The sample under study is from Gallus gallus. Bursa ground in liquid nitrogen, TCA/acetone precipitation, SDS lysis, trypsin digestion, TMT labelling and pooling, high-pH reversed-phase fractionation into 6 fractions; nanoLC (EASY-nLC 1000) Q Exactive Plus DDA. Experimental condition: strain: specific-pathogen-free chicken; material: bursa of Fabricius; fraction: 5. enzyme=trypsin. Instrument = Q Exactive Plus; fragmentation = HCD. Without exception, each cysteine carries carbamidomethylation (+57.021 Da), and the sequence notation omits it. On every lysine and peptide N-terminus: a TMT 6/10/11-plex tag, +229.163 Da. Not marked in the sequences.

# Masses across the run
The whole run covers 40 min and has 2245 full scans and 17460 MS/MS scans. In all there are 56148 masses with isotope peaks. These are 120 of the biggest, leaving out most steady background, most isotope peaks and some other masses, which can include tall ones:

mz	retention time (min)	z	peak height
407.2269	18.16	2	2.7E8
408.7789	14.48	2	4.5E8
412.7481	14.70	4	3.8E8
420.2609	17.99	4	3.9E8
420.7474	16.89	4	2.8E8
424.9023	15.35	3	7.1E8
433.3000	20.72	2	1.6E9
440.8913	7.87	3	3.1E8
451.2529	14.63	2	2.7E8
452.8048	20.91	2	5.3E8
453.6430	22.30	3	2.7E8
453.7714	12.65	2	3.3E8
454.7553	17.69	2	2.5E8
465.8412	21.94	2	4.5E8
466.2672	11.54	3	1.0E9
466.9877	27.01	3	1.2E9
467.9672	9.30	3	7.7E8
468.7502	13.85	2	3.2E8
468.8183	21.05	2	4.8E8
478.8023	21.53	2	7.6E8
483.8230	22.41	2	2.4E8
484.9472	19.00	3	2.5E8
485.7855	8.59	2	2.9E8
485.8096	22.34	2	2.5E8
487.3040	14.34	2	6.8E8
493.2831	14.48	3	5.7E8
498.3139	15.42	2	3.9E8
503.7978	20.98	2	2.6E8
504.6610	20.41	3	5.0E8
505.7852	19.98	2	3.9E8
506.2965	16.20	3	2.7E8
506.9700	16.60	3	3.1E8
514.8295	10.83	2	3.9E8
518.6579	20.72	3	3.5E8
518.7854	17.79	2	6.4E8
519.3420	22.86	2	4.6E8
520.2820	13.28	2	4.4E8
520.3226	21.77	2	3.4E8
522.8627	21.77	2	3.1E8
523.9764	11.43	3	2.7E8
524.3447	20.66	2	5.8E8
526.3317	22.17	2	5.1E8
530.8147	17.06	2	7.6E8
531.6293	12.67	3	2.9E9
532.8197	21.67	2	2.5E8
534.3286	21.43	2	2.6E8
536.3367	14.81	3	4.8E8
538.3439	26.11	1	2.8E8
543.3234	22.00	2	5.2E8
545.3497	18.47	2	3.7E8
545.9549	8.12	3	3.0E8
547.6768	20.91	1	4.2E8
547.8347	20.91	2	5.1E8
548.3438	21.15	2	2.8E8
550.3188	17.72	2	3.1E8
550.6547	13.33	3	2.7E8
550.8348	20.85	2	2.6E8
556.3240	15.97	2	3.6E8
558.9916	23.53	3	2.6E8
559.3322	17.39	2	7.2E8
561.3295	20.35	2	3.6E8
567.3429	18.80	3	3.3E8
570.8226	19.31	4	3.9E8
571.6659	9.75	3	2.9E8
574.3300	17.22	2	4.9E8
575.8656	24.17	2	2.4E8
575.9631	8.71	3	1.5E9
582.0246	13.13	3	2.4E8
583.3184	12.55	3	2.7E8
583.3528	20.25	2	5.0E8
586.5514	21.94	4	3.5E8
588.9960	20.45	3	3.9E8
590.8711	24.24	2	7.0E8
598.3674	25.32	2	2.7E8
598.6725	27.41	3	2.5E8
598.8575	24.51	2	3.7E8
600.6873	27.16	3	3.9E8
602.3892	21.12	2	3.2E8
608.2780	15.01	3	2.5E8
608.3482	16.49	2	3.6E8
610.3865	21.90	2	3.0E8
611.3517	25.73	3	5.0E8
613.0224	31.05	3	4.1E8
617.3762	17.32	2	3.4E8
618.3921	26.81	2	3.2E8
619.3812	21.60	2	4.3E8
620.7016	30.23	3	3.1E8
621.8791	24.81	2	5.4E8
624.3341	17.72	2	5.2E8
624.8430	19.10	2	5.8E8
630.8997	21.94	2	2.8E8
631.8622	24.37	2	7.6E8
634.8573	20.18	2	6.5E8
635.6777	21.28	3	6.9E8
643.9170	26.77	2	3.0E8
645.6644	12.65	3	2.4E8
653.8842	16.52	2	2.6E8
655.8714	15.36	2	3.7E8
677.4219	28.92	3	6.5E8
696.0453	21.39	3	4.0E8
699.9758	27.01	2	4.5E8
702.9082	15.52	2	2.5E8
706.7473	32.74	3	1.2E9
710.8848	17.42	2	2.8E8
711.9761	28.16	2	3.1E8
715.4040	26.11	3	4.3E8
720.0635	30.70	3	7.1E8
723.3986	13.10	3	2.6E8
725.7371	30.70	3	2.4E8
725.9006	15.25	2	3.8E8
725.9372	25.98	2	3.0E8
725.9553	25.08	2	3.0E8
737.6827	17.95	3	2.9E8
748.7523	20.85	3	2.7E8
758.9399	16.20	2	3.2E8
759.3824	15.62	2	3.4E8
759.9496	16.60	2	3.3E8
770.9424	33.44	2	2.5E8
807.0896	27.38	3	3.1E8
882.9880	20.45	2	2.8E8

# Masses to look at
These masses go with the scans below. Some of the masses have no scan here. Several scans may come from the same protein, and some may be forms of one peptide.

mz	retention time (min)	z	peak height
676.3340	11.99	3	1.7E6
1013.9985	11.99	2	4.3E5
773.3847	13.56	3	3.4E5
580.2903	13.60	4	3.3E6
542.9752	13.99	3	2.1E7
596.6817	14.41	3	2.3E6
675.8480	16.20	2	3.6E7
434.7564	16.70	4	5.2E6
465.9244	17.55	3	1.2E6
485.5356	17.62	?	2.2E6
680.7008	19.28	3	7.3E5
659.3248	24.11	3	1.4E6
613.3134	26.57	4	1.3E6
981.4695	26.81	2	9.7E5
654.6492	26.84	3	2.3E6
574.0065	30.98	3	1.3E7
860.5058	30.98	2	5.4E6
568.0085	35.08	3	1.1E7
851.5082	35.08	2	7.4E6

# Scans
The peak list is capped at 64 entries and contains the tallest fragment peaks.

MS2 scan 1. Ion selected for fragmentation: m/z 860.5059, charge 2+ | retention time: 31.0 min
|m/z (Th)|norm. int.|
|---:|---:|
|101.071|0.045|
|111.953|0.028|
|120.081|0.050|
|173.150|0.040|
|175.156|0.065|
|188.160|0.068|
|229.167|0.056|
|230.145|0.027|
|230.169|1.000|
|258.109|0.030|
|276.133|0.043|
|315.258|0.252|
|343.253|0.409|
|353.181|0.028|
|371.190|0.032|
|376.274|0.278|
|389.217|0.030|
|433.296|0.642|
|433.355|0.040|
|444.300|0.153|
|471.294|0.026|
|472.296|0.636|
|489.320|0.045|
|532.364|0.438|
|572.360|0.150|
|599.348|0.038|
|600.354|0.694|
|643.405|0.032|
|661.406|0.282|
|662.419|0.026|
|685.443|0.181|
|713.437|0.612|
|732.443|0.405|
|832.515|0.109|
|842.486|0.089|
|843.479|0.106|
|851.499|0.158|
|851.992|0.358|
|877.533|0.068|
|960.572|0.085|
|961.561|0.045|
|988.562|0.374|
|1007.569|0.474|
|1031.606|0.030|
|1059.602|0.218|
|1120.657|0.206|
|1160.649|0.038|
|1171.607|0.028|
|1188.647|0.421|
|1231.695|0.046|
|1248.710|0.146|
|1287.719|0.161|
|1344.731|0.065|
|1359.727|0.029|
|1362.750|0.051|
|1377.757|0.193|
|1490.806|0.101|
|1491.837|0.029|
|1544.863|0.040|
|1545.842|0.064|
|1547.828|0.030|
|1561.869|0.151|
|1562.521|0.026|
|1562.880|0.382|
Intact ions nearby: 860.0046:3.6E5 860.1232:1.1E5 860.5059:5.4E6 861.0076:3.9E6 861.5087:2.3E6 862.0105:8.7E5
Putative peptide: LEQLFQAEVGK 99%
From: Desmoplakin spectrin-like domain-containing protein (LOC107050955, A0A8V0Y0I0)
Peak identities:
* 101.071 = Imm-Q
* 120.081 = Imm-F
* 230.169 = whole tag
* 258.109 = internal EQ
* 276.133 = internal FQ
* 315.258 = a1
* 343.253 = b1
* 353.181 = internal EQL-H2O
* 371.190 = internal EQL
* 376.274 = y1
* 389.217 = internal QLF
* 433.296 = y2
* 444.300 = a2
* 472.296 = b2
* 532.364 = y3
* 572.360 = a3
* 600.354 = b3
* 661.406 = y4
* 685.443 = a4
* 713.437 = b4
* 732.443 = y5
* 843.479 = b5-NH3
* 851.499 = parent-H2O++
* 851.992 = parent-NH3++
* 960.572 = a6
* 988.562 = b6
* 1007.569 = y7
* 1031.606 = a7
* 1059.602 = b7
* 1120.657 = y8
* 1160.649 = a8
* 1171.607 = b8-NH3
* 1188.647 = b8
* 1231.695 = y9-NH3
* 1248.710 = y9
* 1287.719 = b9
* 1344.731 = b10
* 1377.757 = y10

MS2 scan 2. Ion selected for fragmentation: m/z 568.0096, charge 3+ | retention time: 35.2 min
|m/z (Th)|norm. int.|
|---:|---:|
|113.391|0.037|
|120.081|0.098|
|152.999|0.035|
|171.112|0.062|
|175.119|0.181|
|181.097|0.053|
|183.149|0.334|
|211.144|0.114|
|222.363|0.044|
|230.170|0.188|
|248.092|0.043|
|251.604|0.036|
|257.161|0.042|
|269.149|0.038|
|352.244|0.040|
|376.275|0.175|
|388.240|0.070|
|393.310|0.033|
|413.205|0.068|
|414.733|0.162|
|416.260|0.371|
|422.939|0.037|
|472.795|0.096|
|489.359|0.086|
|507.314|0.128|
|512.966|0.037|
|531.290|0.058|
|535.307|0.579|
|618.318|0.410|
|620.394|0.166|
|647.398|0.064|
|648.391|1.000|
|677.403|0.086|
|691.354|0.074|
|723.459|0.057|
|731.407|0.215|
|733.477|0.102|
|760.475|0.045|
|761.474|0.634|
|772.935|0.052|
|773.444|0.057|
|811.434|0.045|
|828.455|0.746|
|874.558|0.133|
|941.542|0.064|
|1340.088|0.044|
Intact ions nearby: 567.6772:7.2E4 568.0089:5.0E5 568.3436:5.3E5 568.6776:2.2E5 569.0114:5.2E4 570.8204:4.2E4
Putative peptide: TGFLLLPLSDAAVR 99%
From: Desmoplakin spectrin-like domain-containing protein (LOC107050955, A0A8V0Y0I0)
Peak identities:
* 120.081 = Imm-F
* 171.112 = internal AV
* 175.119 = y1
* 183.149 = internal LP-CO
* 211.144 = internal LP
* 230.170 = whole tag
* 257.161 = y2-NH3
* 388.240 = b2
* 413.205 = internal PLSD
* 414.733 = y8++
* 416.260 = y4
* 507.314 = a3
* 531.290 = y5
* 535.307 = b3
* 618.318 = y6
* 620.394 = a4
* 648.391 = b4
* 677.403 = y13-H2O++
* 731.407 = y7
* 733.477 = a5
* 761.474 = b5
* 811.434 = y8-NH3
* 828.455 = y8
* 874.558 = b6
* 941.542 = y9

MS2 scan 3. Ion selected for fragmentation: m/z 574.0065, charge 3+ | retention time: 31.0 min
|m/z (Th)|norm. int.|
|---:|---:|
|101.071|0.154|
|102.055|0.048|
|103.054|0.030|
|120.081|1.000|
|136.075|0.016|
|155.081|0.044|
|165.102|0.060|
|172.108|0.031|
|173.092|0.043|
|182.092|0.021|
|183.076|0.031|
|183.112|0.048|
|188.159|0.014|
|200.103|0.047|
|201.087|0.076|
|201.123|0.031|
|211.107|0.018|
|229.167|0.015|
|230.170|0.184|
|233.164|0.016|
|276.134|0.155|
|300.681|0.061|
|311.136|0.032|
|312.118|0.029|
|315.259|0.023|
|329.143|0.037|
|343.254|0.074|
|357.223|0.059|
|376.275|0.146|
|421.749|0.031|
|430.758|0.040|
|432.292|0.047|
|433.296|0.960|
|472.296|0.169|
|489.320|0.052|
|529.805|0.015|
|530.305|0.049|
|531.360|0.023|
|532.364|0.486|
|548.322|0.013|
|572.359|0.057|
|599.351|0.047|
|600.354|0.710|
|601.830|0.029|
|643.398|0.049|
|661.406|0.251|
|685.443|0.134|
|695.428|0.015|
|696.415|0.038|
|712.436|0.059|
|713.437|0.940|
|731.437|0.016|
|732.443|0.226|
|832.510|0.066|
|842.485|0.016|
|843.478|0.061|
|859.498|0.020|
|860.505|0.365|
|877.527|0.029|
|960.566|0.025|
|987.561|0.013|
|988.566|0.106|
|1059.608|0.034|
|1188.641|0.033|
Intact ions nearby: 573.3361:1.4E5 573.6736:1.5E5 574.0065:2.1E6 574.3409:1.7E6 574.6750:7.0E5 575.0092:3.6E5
The same neutral mass as scan 1, in a different charge state and at about the same time. Shared peaks include that scan's b6, b7, b8, y1, y2, y3, y4 and y5.
Putative peptide: LEQLFQAEVGK 99%
From: Desmoplakin spectrin-like domain-containing protein (LOC107050955, A0A8V0Y0I0)
Peak identities:
* 101.071 = Imm-Q
* 102.055 = Imm-E
* 120.081 = Imm-F
* 172.108 = internal QA-CO
* 173.092 = internal AE-CO
* 183.076 = internal AE-H2O
* 200.103 = internal QA
* 201.087 = internal AE
* 230.170 = whole tag
* 276.134 = internal FQ
* 311.136 = internal QAE-H2O
* 315.259 = a1
* 329.143 = internal QAE
* 343.254 = b1
* 376.275 = y1
* 421.749 = y6-H2O++
* 430.758 = y6++
* 433.296 = y2
* 472.296 = b2
* 532.364 = y3
* 572.359 = a3
* 600.354 = b3
* 643.398 = y4-H2O
* 661.406 = y4
* 685.443 = a4
* 695.428 = b4-H2O
* 696.415 = b4-NH3
* 713.437 = b4
* 732.443 = y5
* 832.510 = a5
* 843.478 = b5-NH3
* 860.505 = b5
* 960.566 = a6
* 988.566 = b6
* 1059.608 = b7
* 1188.641 = b8

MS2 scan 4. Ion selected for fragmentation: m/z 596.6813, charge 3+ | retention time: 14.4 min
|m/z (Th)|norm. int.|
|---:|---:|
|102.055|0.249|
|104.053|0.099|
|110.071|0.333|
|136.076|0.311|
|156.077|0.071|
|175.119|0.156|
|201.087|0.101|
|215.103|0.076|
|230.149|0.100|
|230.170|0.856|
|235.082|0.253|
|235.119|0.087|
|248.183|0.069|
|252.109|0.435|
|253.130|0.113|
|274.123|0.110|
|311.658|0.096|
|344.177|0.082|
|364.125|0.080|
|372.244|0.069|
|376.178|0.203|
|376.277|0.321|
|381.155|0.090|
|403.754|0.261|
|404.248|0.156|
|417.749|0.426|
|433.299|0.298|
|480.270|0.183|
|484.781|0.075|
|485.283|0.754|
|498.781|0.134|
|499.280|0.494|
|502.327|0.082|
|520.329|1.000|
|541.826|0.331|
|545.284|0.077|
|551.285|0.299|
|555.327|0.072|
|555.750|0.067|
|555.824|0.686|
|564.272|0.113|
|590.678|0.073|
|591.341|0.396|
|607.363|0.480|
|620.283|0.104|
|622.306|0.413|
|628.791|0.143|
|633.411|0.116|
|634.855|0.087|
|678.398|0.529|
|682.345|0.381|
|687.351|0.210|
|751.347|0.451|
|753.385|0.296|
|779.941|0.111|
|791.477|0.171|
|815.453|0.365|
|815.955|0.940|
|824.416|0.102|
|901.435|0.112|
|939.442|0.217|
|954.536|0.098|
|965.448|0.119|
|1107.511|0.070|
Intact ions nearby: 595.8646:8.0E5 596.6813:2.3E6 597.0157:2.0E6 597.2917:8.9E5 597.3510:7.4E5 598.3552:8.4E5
Putative peptide: KSCYLASGSK 99%
From: Gem nuclear organelle associated protein 5 (GEMIN5, A0A8V0YL91)
Peak identities:
* 136.076 = Imm-Y
* 230.170 = whole tag
* 376.277 = y1
* 417.749 = b3++
* 499.280 = b4++
* 502.327 = y3-H2O
* 520.329 = y3
* 555.824 = b5++
* 590.678 = parent-H2O+++
* 591.341 = b6++
* 607.363 = y4
* 634.855 = b7++
* 678.398 = y5
* 791.477 = y6
* 954.536 = y7

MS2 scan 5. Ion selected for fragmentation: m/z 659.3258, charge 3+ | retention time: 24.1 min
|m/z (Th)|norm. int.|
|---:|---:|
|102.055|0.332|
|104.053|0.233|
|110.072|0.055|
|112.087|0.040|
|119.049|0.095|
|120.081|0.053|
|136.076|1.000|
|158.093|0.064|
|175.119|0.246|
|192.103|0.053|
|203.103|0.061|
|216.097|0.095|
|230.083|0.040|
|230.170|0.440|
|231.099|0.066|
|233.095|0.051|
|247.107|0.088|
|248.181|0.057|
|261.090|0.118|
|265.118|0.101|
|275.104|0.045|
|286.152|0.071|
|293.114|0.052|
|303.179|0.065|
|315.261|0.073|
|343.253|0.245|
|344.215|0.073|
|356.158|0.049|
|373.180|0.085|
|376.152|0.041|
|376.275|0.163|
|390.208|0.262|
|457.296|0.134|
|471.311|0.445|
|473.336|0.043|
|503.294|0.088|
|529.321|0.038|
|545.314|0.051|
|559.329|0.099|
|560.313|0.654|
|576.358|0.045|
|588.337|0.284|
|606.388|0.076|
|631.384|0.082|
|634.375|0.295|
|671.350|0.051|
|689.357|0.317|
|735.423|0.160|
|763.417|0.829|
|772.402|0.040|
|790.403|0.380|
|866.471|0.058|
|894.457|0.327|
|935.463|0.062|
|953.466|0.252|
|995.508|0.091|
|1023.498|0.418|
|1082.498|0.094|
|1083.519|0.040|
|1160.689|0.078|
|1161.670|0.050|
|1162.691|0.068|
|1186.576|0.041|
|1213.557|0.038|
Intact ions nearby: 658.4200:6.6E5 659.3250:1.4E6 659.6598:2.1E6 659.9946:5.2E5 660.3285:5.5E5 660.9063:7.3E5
Putative peptide: LQYEMEYTEGISQR 99%
From: Mitochondrial fission factor (MFF, A0A8V1A663)
Peak identities:
* 102.055 = Imm-E
* 104.053 = Imm-M
* 112.087 = Imm-R-NH3
* 136.076 = Imm-Y
* 158.093 = y1-NH3
* 175.119 = y1
* 203.103 = internal TE-CO
* 216.097 = internal SQ
* 230.170 = whole tag
* 231.099 = internal TE
* 233.095 = internal EM-CO
* 247.107 = internal YT-H2O
* 261.090 = internal EM
* 265.118 = internal YT
* 275.104 = internal YE-H2O
* 286.152 = y2-NH3
* 293.114 = internal YE
* 303.179 = y2
* 315.261 = a1
* 343.253 = b1
* 373.180 = y3-NH3
* 390.208 = y3
* 471.311 = b2
* 503.294 = y4
* 560.313 = y5
* 634.375 = b3
* 671.350 = y6-H2O
* 689.357 = y6
* 735.423 = a4
* 763.417 = b4
* 790.403 = y7
* 894.457 = b5
* 935.463 = y8-H2O
* 953.466 = y8
* 995.508 = a6
* 1023.498 = b6
* 1213.557 = y10

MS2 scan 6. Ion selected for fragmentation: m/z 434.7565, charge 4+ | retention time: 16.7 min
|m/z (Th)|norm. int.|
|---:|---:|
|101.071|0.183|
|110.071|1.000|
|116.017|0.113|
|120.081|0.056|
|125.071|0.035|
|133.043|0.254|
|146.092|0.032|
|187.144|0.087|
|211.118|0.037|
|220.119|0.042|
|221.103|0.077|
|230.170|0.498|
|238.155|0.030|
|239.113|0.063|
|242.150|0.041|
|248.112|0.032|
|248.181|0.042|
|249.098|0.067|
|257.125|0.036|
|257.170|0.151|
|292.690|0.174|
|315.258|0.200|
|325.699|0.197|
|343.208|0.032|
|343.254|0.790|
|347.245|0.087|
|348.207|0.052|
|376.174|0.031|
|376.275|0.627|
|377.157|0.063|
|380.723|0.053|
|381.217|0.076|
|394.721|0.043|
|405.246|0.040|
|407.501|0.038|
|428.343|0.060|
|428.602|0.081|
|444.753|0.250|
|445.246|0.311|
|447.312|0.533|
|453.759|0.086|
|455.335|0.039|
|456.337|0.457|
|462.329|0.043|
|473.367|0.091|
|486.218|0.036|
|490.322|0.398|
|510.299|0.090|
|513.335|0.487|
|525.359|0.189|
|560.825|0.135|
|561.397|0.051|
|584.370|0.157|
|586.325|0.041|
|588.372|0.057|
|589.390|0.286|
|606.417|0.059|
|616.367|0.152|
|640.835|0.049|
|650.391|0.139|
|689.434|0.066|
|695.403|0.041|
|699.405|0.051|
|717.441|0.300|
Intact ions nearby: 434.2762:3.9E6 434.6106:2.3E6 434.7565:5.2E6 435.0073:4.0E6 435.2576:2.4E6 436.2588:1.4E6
Putative peptide: LLCTIQQHHK 99%
From: Gem nuclear organelle associated protein 5 (GEMIN5, A0A8V0YL91)
Peak identities:
* 101.071 = Imm-Q
* 110.071 = Imm-H
* 133.043 = Imm-C(cam)
* 230.170 = whole tag
* 242.150 = internal IQ
* 257.125 = internal QQ
* 257.170 = y2++
* 315.258 = a1
* 325.699 = y3++
* 343.254 = b1
* 376.275 = y1
* 381.217 = y4-NH3++
* 428.343 = a2
* 445.246 = y5-NH3++
* 453.759 = y5++
* 456.337 = b2
* 510.299 = y6++
* 513.335 = y2
* 560.825 = y7++
* 588.372 = a3
* 616.367 = b3
* 640.835 = y8++
* 650.391 = y3
* 699.405 = b4-H2O

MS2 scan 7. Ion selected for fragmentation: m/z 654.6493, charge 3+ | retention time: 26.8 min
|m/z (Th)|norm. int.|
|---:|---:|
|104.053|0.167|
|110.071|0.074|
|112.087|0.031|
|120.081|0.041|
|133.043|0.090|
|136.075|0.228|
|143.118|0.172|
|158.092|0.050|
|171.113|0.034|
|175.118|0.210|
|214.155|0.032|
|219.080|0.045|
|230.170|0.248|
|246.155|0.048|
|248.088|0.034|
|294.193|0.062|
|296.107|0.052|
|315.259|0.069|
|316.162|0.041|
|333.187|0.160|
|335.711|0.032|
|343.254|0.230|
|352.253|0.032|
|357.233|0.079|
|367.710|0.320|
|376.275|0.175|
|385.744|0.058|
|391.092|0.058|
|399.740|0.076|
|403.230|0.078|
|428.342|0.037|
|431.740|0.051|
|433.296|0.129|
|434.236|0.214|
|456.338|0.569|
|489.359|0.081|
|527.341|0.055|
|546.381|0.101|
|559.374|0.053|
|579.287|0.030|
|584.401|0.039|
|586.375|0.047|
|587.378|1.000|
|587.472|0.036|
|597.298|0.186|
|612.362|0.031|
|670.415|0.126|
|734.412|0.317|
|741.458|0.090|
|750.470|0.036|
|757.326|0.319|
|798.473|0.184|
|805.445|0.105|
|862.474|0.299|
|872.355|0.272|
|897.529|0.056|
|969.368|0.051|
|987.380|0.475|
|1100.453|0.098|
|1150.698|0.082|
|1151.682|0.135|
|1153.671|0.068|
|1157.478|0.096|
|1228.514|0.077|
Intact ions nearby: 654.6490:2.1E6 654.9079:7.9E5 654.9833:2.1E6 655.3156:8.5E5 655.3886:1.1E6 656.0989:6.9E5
Putative peptide: LLMM[+15.9949]AGIDDCYTSAR 99%
From: Small ribosomal subunit protein uS5 (RPS2, A0A8V0Z985)
Peak identities:
* 104.053 = Imm-M
* 112.087 = Imm-R-NH3
* 133.043 = Imm-C(cam)
* 136.075 = Imm-Y
* 143.118 = internal GI-CO
* 158.092 = y1-NH3
* 171.113 = internal GI
* 175.118 = y1
* 219.080 = internal M[+15.9949]A
* 230.170 = whole tag
* 246.155 = y2
* 315.259 = a1
* 316.162 = y3-NH3
* 333.187 = y3
* 343.254 = b1
* 391.092 = internal DDC
* 428.342 = a2
* 434.236 = y4
* 456.338 = b2
* 579.287 = y5-H2O
* 587.378 = b3
* 597.298 = y5
* 670.415 = b4-CH4SO
* 734.412 = b4
* 757.326 = y6
* 798.473 = b6-CH4SO
* 805.445 = b5
* 862.474 = b6
* 872.355 = y7
* 969.368 = y8-H2O
* 987.380 = y8
* 1100.453 = y9
* 1157.478 = y10
* 1228.514 = y11

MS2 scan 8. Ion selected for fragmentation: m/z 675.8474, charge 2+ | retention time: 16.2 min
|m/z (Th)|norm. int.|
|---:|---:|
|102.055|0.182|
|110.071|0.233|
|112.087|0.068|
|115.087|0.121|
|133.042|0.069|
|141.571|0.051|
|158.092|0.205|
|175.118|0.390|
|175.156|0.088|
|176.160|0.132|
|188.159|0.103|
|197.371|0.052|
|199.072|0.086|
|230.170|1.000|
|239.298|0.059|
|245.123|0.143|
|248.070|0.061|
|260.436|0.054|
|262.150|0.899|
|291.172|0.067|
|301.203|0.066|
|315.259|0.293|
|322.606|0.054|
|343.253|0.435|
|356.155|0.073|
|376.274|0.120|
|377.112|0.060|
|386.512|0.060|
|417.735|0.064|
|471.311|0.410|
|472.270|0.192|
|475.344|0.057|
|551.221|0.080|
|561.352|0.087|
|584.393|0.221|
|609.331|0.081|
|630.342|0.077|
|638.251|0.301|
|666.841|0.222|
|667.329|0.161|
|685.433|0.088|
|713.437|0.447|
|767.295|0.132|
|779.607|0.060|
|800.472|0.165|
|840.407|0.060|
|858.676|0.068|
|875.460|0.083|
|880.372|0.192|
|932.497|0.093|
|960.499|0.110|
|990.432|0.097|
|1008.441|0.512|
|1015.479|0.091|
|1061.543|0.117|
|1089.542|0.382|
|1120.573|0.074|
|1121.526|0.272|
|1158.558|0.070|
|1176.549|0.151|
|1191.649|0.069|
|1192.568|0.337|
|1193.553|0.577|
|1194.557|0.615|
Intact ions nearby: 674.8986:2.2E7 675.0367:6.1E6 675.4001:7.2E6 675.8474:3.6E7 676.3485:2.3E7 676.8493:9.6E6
Putative peptide: LQLESCESR 99%
From: Desmoplakin spectrin-like domain-containing protein (LOC107050955, A0A8V0Y0I0)
Peak identities:
* 102.055 = Imm-E
* 112.087 = Imm-R-NH3
* 133.042 = Imm-C(cam)
* 158.092 = y1-NH3
* 175.118 = y1
* 230.170 = whole tag
* 245.123 = y2-NH3
* 248.070 = internal SC
* 262.150 = y2
* 315.259 = a1
* 343.253 = b1
* 377.112 = internal ESC
* 471.311 = b2
* 551.221 = y4
* 584.393 = b3
* 638.251 = y5
* 666.841 = parent-H2O++
* 667.329 = parent-NH3++
* 713.437 = b4
* 767.295 = y6
* 800.472 = b5
* 880.372 = y7
* 960.499 = b6
* 990.432 = y8-H2O
* 1008.441 = y8
* 1061.543 = a7
* 1089.542 = b7
* 1158.558 = b8-H2O

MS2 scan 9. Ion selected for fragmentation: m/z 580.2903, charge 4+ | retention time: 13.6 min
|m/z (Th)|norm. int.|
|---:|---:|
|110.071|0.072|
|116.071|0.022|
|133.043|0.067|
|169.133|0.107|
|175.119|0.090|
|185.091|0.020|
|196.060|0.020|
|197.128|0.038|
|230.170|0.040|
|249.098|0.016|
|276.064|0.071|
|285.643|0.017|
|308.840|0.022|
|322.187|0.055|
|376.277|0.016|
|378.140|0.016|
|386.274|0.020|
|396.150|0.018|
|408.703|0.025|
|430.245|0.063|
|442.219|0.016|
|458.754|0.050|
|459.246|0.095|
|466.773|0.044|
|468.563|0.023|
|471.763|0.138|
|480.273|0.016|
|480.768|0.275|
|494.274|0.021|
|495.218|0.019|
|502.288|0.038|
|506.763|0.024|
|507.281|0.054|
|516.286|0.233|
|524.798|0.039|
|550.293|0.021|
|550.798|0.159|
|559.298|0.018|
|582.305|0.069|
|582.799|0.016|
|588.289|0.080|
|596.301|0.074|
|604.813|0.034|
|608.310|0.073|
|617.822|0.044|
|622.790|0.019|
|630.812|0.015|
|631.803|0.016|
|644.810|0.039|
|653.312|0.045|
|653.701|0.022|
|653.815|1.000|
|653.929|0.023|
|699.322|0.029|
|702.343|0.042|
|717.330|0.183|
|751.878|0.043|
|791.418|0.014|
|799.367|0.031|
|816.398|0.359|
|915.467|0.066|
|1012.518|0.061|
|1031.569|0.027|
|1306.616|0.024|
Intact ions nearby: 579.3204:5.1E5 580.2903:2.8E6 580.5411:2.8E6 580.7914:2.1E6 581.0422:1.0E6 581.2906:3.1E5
Putative peptide: RPSSTTTACDPVVEEHFR 99%
From: Vestigial like family member 4 (VGLL4, R4GG38)
Peak identities:
* 110.071 = Imm-H
* 133.043 = Imm-C(cam)
* 169.133 = internal PV-CO
* 175.119 = y1
* 185.091 = internal PS
* 197.128 = internal PV
* 230.170 = whole tag
* 276.064 = internal CD
* 285.643 = y4-H2O++
* 322.187 = y2
* 378.140 = internal EEH-H2O
* 386.274 = b1
* 396.150 = internal EEH
* 408.703 = y6++
* 430.245 = b6++
* 442.219 = y3-NH3
* 459.246 = y3
* 471.763 = b7-H2O++
* 480.768 = b7++
* 495.218 = internal VEEH
* 506.763 = y8++
* 507.281 = b8-H2O++
* 516.286 = b8++
* 588.289 = y4
* 596.301 = b9++
* 644.810 = b10-H2O++
* 653.815 = b10++
* 699.322 = y5-H2O
* 702.343 = b11++
* 717.330 = y5
* 751.878 = b12++
* 799.367 = y6-NH3
* 816.398 = y6
* 915.467 = y7
* 1012.518 = y8
* 1031.569 = b8
* 1306.616 = b10

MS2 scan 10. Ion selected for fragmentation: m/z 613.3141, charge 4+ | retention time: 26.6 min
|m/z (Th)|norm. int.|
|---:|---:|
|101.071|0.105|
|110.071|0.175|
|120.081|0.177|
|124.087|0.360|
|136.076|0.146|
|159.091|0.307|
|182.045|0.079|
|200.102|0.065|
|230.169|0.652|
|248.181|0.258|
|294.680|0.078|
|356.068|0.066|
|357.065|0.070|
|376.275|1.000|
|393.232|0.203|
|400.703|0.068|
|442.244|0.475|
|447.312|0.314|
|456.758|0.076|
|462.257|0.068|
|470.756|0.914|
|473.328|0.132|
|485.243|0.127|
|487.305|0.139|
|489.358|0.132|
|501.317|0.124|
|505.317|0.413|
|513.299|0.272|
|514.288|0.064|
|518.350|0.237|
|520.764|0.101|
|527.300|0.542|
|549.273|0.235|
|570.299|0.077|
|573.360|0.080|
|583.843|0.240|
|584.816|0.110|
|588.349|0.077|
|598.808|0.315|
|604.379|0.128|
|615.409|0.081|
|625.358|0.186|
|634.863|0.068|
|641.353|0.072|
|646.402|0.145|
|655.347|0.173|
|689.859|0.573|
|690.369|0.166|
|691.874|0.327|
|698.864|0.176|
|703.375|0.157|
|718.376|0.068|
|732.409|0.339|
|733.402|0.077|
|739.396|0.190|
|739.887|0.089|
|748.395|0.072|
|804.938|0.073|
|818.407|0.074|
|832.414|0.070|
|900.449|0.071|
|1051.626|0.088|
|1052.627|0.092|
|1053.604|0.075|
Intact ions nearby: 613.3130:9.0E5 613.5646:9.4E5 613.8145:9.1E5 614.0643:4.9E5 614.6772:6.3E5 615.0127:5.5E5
Putative peptide: no confident match

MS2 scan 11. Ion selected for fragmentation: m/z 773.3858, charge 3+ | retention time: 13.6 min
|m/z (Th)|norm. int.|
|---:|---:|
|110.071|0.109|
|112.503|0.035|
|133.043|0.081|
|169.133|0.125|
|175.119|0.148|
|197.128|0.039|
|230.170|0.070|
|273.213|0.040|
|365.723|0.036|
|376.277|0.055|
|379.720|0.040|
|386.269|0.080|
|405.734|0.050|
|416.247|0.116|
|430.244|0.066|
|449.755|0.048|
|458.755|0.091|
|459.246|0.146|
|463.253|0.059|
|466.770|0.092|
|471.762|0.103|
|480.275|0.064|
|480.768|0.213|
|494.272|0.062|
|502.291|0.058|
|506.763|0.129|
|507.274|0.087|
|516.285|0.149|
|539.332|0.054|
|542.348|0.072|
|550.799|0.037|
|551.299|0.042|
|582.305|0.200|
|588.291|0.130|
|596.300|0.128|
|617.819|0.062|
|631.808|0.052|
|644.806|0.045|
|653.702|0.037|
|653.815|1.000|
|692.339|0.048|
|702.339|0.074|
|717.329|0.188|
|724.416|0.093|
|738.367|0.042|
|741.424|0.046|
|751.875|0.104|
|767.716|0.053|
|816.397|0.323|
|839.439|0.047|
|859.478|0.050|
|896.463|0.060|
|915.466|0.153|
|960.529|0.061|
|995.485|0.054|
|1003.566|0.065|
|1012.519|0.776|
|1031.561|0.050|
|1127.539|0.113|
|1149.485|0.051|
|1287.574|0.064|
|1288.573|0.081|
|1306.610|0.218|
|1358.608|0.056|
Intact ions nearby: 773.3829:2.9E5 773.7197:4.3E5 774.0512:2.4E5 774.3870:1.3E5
Same neutral mass as scan 9, in a different charge state and at about the same time. Shared peaks include that scan's y1, y3, y4, y5, y6, y7, y8 and y8++.
Putative peptide: RPSSTTTACDPVVEEHFR 99%
From: Vestigial like family member 4 (VGLL4, R4GG38)
Peak identities:
* 110.071 = Imm-H
* 133.043 = Imm-C(cam)
* 169.133 = internal PV-CO
* 175.119 = y1
* 197.128 = internal PV
* 230.170 = whole tag
* 379.720 = b5++
* 386.269 = b1
* 430.244 = b6++
* 459.246 = y3
* 471.762 = b7-H2O++
* 480.768 = b7++
* 506.763 = y8++
* 516.285 = b8++
* 588.291 = y4
* 596.300 = b9++
* 644.806 = b10-H2O++
* 653.815 = b10++
* 702.339 = b11++
* 717.329 = y5
* 751.875 = b12++
* 816.397 = y6
* 859.478 = b6
* 915.466 = y7
* 960.529 = b7
* 995.485 = y8-NH3
* 1003.566 = a8
* 1012.519 = y8
* 1031.561 = b8
* 1127.539 = y9
* 1287.574 = y10
* 1288.573 = y10 iso1
* 1306.610 = b10
* 1358.608 = y11

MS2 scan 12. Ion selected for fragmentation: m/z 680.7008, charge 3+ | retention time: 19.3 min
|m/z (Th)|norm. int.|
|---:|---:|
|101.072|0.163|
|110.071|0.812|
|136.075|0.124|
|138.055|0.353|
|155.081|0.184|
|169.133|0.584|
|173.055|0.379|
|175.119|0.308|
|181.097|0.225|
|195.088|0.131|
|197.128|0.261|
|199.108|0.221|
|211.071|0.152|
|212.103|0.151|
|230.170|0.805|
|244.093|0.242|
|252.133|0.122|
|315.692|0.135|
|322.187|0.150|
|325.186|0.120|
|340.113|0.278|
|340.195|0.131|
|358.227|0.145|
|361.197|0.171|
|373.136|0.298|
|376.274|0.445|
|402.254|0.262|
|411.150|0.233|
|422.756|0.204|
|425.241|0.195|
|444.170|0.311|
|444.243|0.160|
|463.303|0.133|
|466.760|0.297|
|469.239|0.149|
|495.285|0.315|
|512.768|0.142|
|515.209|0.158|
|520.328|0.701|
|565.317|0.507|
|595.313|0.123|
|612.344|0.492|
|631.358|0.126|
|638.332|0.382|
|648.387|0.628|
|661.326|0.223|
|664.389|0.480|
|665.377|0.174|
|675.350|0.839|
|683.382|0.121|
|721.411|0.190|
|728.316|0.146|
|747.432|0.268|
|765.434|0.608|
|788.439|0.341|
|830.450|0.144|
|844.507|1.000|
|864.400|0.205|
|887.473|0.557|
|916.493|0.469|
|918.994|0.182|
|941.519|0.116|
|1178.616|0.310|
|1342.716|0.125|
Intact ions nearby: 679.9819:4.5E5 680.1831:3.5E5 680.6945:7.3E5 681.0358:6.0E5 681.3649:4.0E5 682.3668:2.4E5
Putative peptide: ATYVTPPGHGFAPGPVSR 99%
From: Gcp-like domain-containing protein (LOC121108714, A0A8V0WZH1)
Peak identities:
* 110.071 = Imm-H
* 136.075 = Imm-Y
* 175.119 = y1
* 230.170 = whole tag
* 252.133 = internal PPG
* 402.254 = b2
* 444.243 = y9++
* 512.768 = y10++
* 565.317 = b3
* 595.313 = y6-NH3
* 612.344 = y6
* 638.332 = y13++
* 664.389 = b4
* 665.377 = y7-H2O
* 683.382 = y7
* 765.434 = b5
* 830.450 = y8
* 887.473 = y9
* 1178.616 = y12

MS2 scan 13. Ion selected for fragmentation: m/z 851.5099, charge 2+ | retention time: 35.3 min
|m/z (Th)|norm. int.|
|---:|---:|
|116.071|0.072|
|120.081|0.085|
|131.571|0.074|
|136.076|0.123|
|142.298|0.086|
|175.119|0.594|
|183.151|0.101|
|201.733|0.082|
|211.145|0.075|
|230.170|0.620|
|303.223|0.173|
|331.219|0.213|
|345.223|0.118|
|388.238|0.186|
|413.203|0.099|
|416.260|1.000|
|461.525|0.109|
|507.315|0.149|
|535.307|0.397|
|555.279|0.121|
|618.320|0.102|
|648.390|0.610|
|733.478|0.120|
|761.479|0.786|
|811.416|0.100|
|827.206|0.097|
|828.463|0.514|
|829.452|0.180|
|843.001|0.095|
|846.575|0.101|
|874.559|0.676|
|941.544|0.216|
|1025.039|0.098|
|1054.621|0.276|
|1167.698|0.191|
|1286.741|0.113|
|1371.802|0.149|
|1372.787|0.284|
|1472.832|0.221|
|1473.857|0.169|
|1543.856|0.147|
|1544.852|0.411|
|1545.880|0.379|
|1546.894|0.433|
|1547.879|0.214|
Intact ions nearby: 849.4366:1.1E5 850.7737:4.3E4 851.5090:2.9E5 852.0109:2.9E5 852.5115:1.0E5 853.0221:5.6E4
The same neutral mass as scan 2, in a different charge state and at about the same time. Shared peaks include scan 2's b4, b5, b6, y1, y4, y6, y8 and y9.
Putative peptide: TGFLLLPLSDAAVR 99%
From: Desmoplakin spectrin-like domain-containing protein (LOC107050955, A0A8V0Y0I0)
Peak identities:
* 120.081 = Imm-F
* 175.119 = y1
* 183.151 = internal LP-CO
* 211.145 = internal LP
* 230.170 = whole tag
* 303.223 = a1
* 331.219 = b1
* 345.223 = y3
* 388.238 = b2
* 413.203 = internal PLSD
* 416.260 = y4
* 507.315 = a3
* 535.307 = b3
* 555.279 = internal PLSDAA
* 618.320 = y6
* 648.390 = b4
* 733.478 = a5
* 761.479 = b5
* 811.416 = y8-NH3
* 828.463 = y8
* 843.001 = parent-NH3++
* 874.559 = b6
* 941.544 = y9
* 1054.621 = y10
* 1167.698 = y11
* 1286.741 = b10
* 1371.802 = y13

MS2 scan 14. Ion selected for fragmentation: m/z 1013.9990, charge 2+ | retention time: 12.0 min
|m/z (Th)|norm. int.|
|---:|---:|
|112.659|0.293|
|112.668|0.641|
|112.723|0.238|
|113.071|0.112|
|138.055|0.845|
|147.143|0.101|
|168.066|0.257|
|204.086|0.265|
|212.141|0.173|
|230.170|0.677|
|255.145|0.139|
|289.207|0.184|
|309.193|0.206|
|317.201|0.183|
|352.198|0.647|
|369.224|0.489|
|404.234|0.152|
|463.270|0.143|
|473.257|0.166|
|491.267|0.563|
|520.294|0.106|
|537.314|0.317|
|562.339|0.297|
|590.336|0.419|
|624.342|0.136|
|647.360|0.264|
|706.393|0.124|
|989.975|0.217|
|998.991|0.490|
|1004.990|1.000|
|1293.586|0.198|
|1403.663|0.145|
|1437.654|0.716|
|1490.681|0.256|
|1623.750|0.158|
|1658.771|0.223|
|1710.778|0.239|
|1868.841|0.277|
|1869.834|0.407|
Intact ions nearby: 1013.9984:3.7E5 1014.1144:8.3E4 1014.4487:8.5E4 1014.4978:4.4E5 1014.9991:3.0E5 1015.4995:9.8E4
Putative peptide: SSSVGSSSSSYSASPAPPR 99%
From: Desmoplakin spectrin-like domain-containing protein (LOC107050955, A0A8V0Y0I0)
Peak identities:
* 230.170 = whole tag
* 255.145 = y2-NH3
* 289.207 = a1
* 317.201 = b1
* 352.198 = y3-NH3
* 369.224 = y3
* 404.234 = b2
* 463.270 = a3
* 473.257 = b3-H2O
* 491.267 = b3
* 520.294 = y5-NH3
* 537.314 = y5
* 562.339 = a4
* 590.336 = b4
* 624.342 = y6
* 647.360 = b5
* 1004.990 = parent-H2O++
* 1403.663 = b13
* 1437.654 = y15
* 1490.681 = b14
* 1623.750 = y17
* 1658.771 = b16
* 1710.778 = y18

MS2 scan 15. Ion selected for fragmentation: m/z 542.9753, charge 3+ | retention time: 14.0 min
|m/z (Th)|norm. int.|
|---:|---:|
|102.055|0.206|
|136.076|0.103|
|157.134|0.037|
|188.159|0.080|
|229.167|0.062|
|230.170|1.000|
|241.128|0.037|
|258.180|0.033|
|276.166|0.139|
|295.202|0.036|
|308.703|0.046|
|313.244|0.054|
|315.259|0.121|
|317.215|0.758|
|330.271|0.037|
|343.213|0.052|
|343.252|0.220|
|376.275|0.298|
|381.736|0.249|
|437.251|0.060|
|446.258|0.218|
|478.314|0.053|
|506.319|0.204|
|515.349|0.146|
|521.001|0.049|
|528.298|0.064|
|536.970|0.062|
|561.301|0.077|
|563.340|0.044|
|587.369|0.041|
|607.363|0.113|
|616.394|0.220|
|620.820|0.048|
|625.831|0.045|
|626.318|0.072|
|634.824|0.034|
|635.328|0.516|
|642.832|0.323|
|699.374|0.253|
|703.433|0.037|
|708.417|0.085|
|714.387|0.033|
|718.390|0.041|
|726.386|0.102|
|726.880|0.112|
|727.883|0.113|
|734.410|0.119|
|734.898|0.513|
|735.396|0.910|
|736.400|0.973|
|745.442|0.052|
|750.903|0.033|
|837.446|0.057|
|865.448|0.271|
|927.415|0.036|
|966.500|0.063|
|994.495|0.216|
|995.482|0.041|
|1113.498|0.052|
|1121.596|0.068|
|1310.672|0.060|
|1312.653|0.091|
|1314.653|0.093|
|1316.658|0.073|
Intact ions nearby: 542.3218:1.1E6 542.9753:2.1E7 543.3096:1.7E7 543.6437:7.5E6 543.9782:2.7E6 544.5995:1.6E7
Putative peptide: LYTEEETRK 99%
From: Desmoplakin spectrin-like domain-containing protein (LOC107050955, A0A8V0Y0I0)
Peak identities:
* 102.055 = Imm-E
* 136.076 = Imm-Y
* 230.170 = whole tag
* 258.180 = y2-NH3++
* 308.703 = y3-NH3++
* 315.259 = a1
* 317.215 = y3++
* 343.252 = b1
* 376.275 = y1
* 381.736 = y4++
* 437.251 = y5-H2O++
* 446.258 = y5++
* 506.319 = b2
* 515.349 = y2-NH3
* 536.970 = parent-H2O+++
* 561.301 = y7++
* 607.363 = b3
* 616.394 = y3-NH3
* 626.318 = b8++
* 642.832 = y8++
* 718.390 = b4-H2O
* 736.400 = b4
* 745.442 = y4-NH3
* 865.448 = b5
* 966.500 = a6
* 994.495 = b6
* 1121.596 = y7

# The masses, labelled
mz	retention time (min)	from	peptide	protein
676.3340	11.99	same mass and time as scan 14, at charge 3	SSSVGSSSSSYSASPAPPR	Desmoplakin spectrin-like domain-containing protein (A0A8V0Y0I0)
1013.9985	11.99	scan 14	SSSVGSSSSSYSASPAPPR	Desmoplakin spectrin-like domain-containing protein (A0A8V0Y0I0)
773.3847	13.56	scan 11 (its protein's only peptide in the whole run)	RPSSTTTACDPVVEEHFR	VGLL4 (rests on one peptide)
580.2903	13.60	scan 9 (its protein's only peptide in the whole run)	RPSSTTTACDPVVEEHFR	VGLL4 (rests on one peptide)
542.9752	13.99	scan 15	LYTEEETRK	Desmoplakin spectrin-like domain-containing protein (A0A8V0Y0I0)
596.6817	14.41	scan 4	KSCYLASGSK	GEMIN5
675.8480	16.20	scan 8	LQLESCESR	Desmoplakin spectrin-like domain-containing protein (A0A8V0Y0I0)
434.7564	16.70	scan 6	LLCTIQQHHK	GEMIN5
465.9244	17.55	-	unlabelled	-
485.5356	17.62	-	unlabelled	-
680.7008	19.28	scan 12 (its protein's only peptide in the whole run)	ATYVTPPGHGFAPGPVSR	Gcp-like domain-containing protein (A0A8V0WZH1) (rests on one peptide)
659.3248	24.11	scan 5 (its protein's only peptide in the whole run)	LQYEMEYTEGISQR	MFF (rests on one peptide)
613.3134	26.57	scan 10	unlabelled	-
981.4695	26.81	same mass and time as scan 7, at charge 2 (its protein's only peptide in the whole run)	LLMM[+15.9949]AGIDDCYTSAR	RPS2 (rests on one peptide)
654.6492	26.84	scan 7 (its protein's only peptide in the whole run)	LLMM[+15.9949]AGIDDCYTSAR	RPS2 (rests on one peptide)
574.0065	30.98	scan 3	LEQLFQAEVGK	Desmoplakin spectrin-like domain-containing protein (A0A8V0Y0I0)
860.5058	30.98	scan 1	LEQLFQAEVGK	Desmoplakin spectrin-like domain-containing protein (A0A8V0Y0I0)
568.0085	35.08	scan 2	TGFLLLPLSDAAVR	Desmoplakin spectrin-like domain-containing protein (A0A8V0Y0I0)
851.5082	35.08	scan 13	TGFLLLPLSDAAVR	Desmoplakin spectrin-like domain-containing protein (A0A8V0Y0I0)

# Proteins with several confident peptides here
- Scans 1, 2, 3, 8, 13, 14 and 15: 5 peptides of Desmoplakin spectrin-like domain-containing protein (LOC107050955, A0A8V0Y0I0). These scans cover residues 177-185, 569-579, 1258-1271, 1610-1618 and 2299-2317 of its 2615 residues.
- Scans 4 and 6: 2 peptides of Gem nuclear organelle associated protein 5 (GEMIN5, A0A8V0YL91). These scans cover residues 231-240 and 565-574 of its 1541 residues.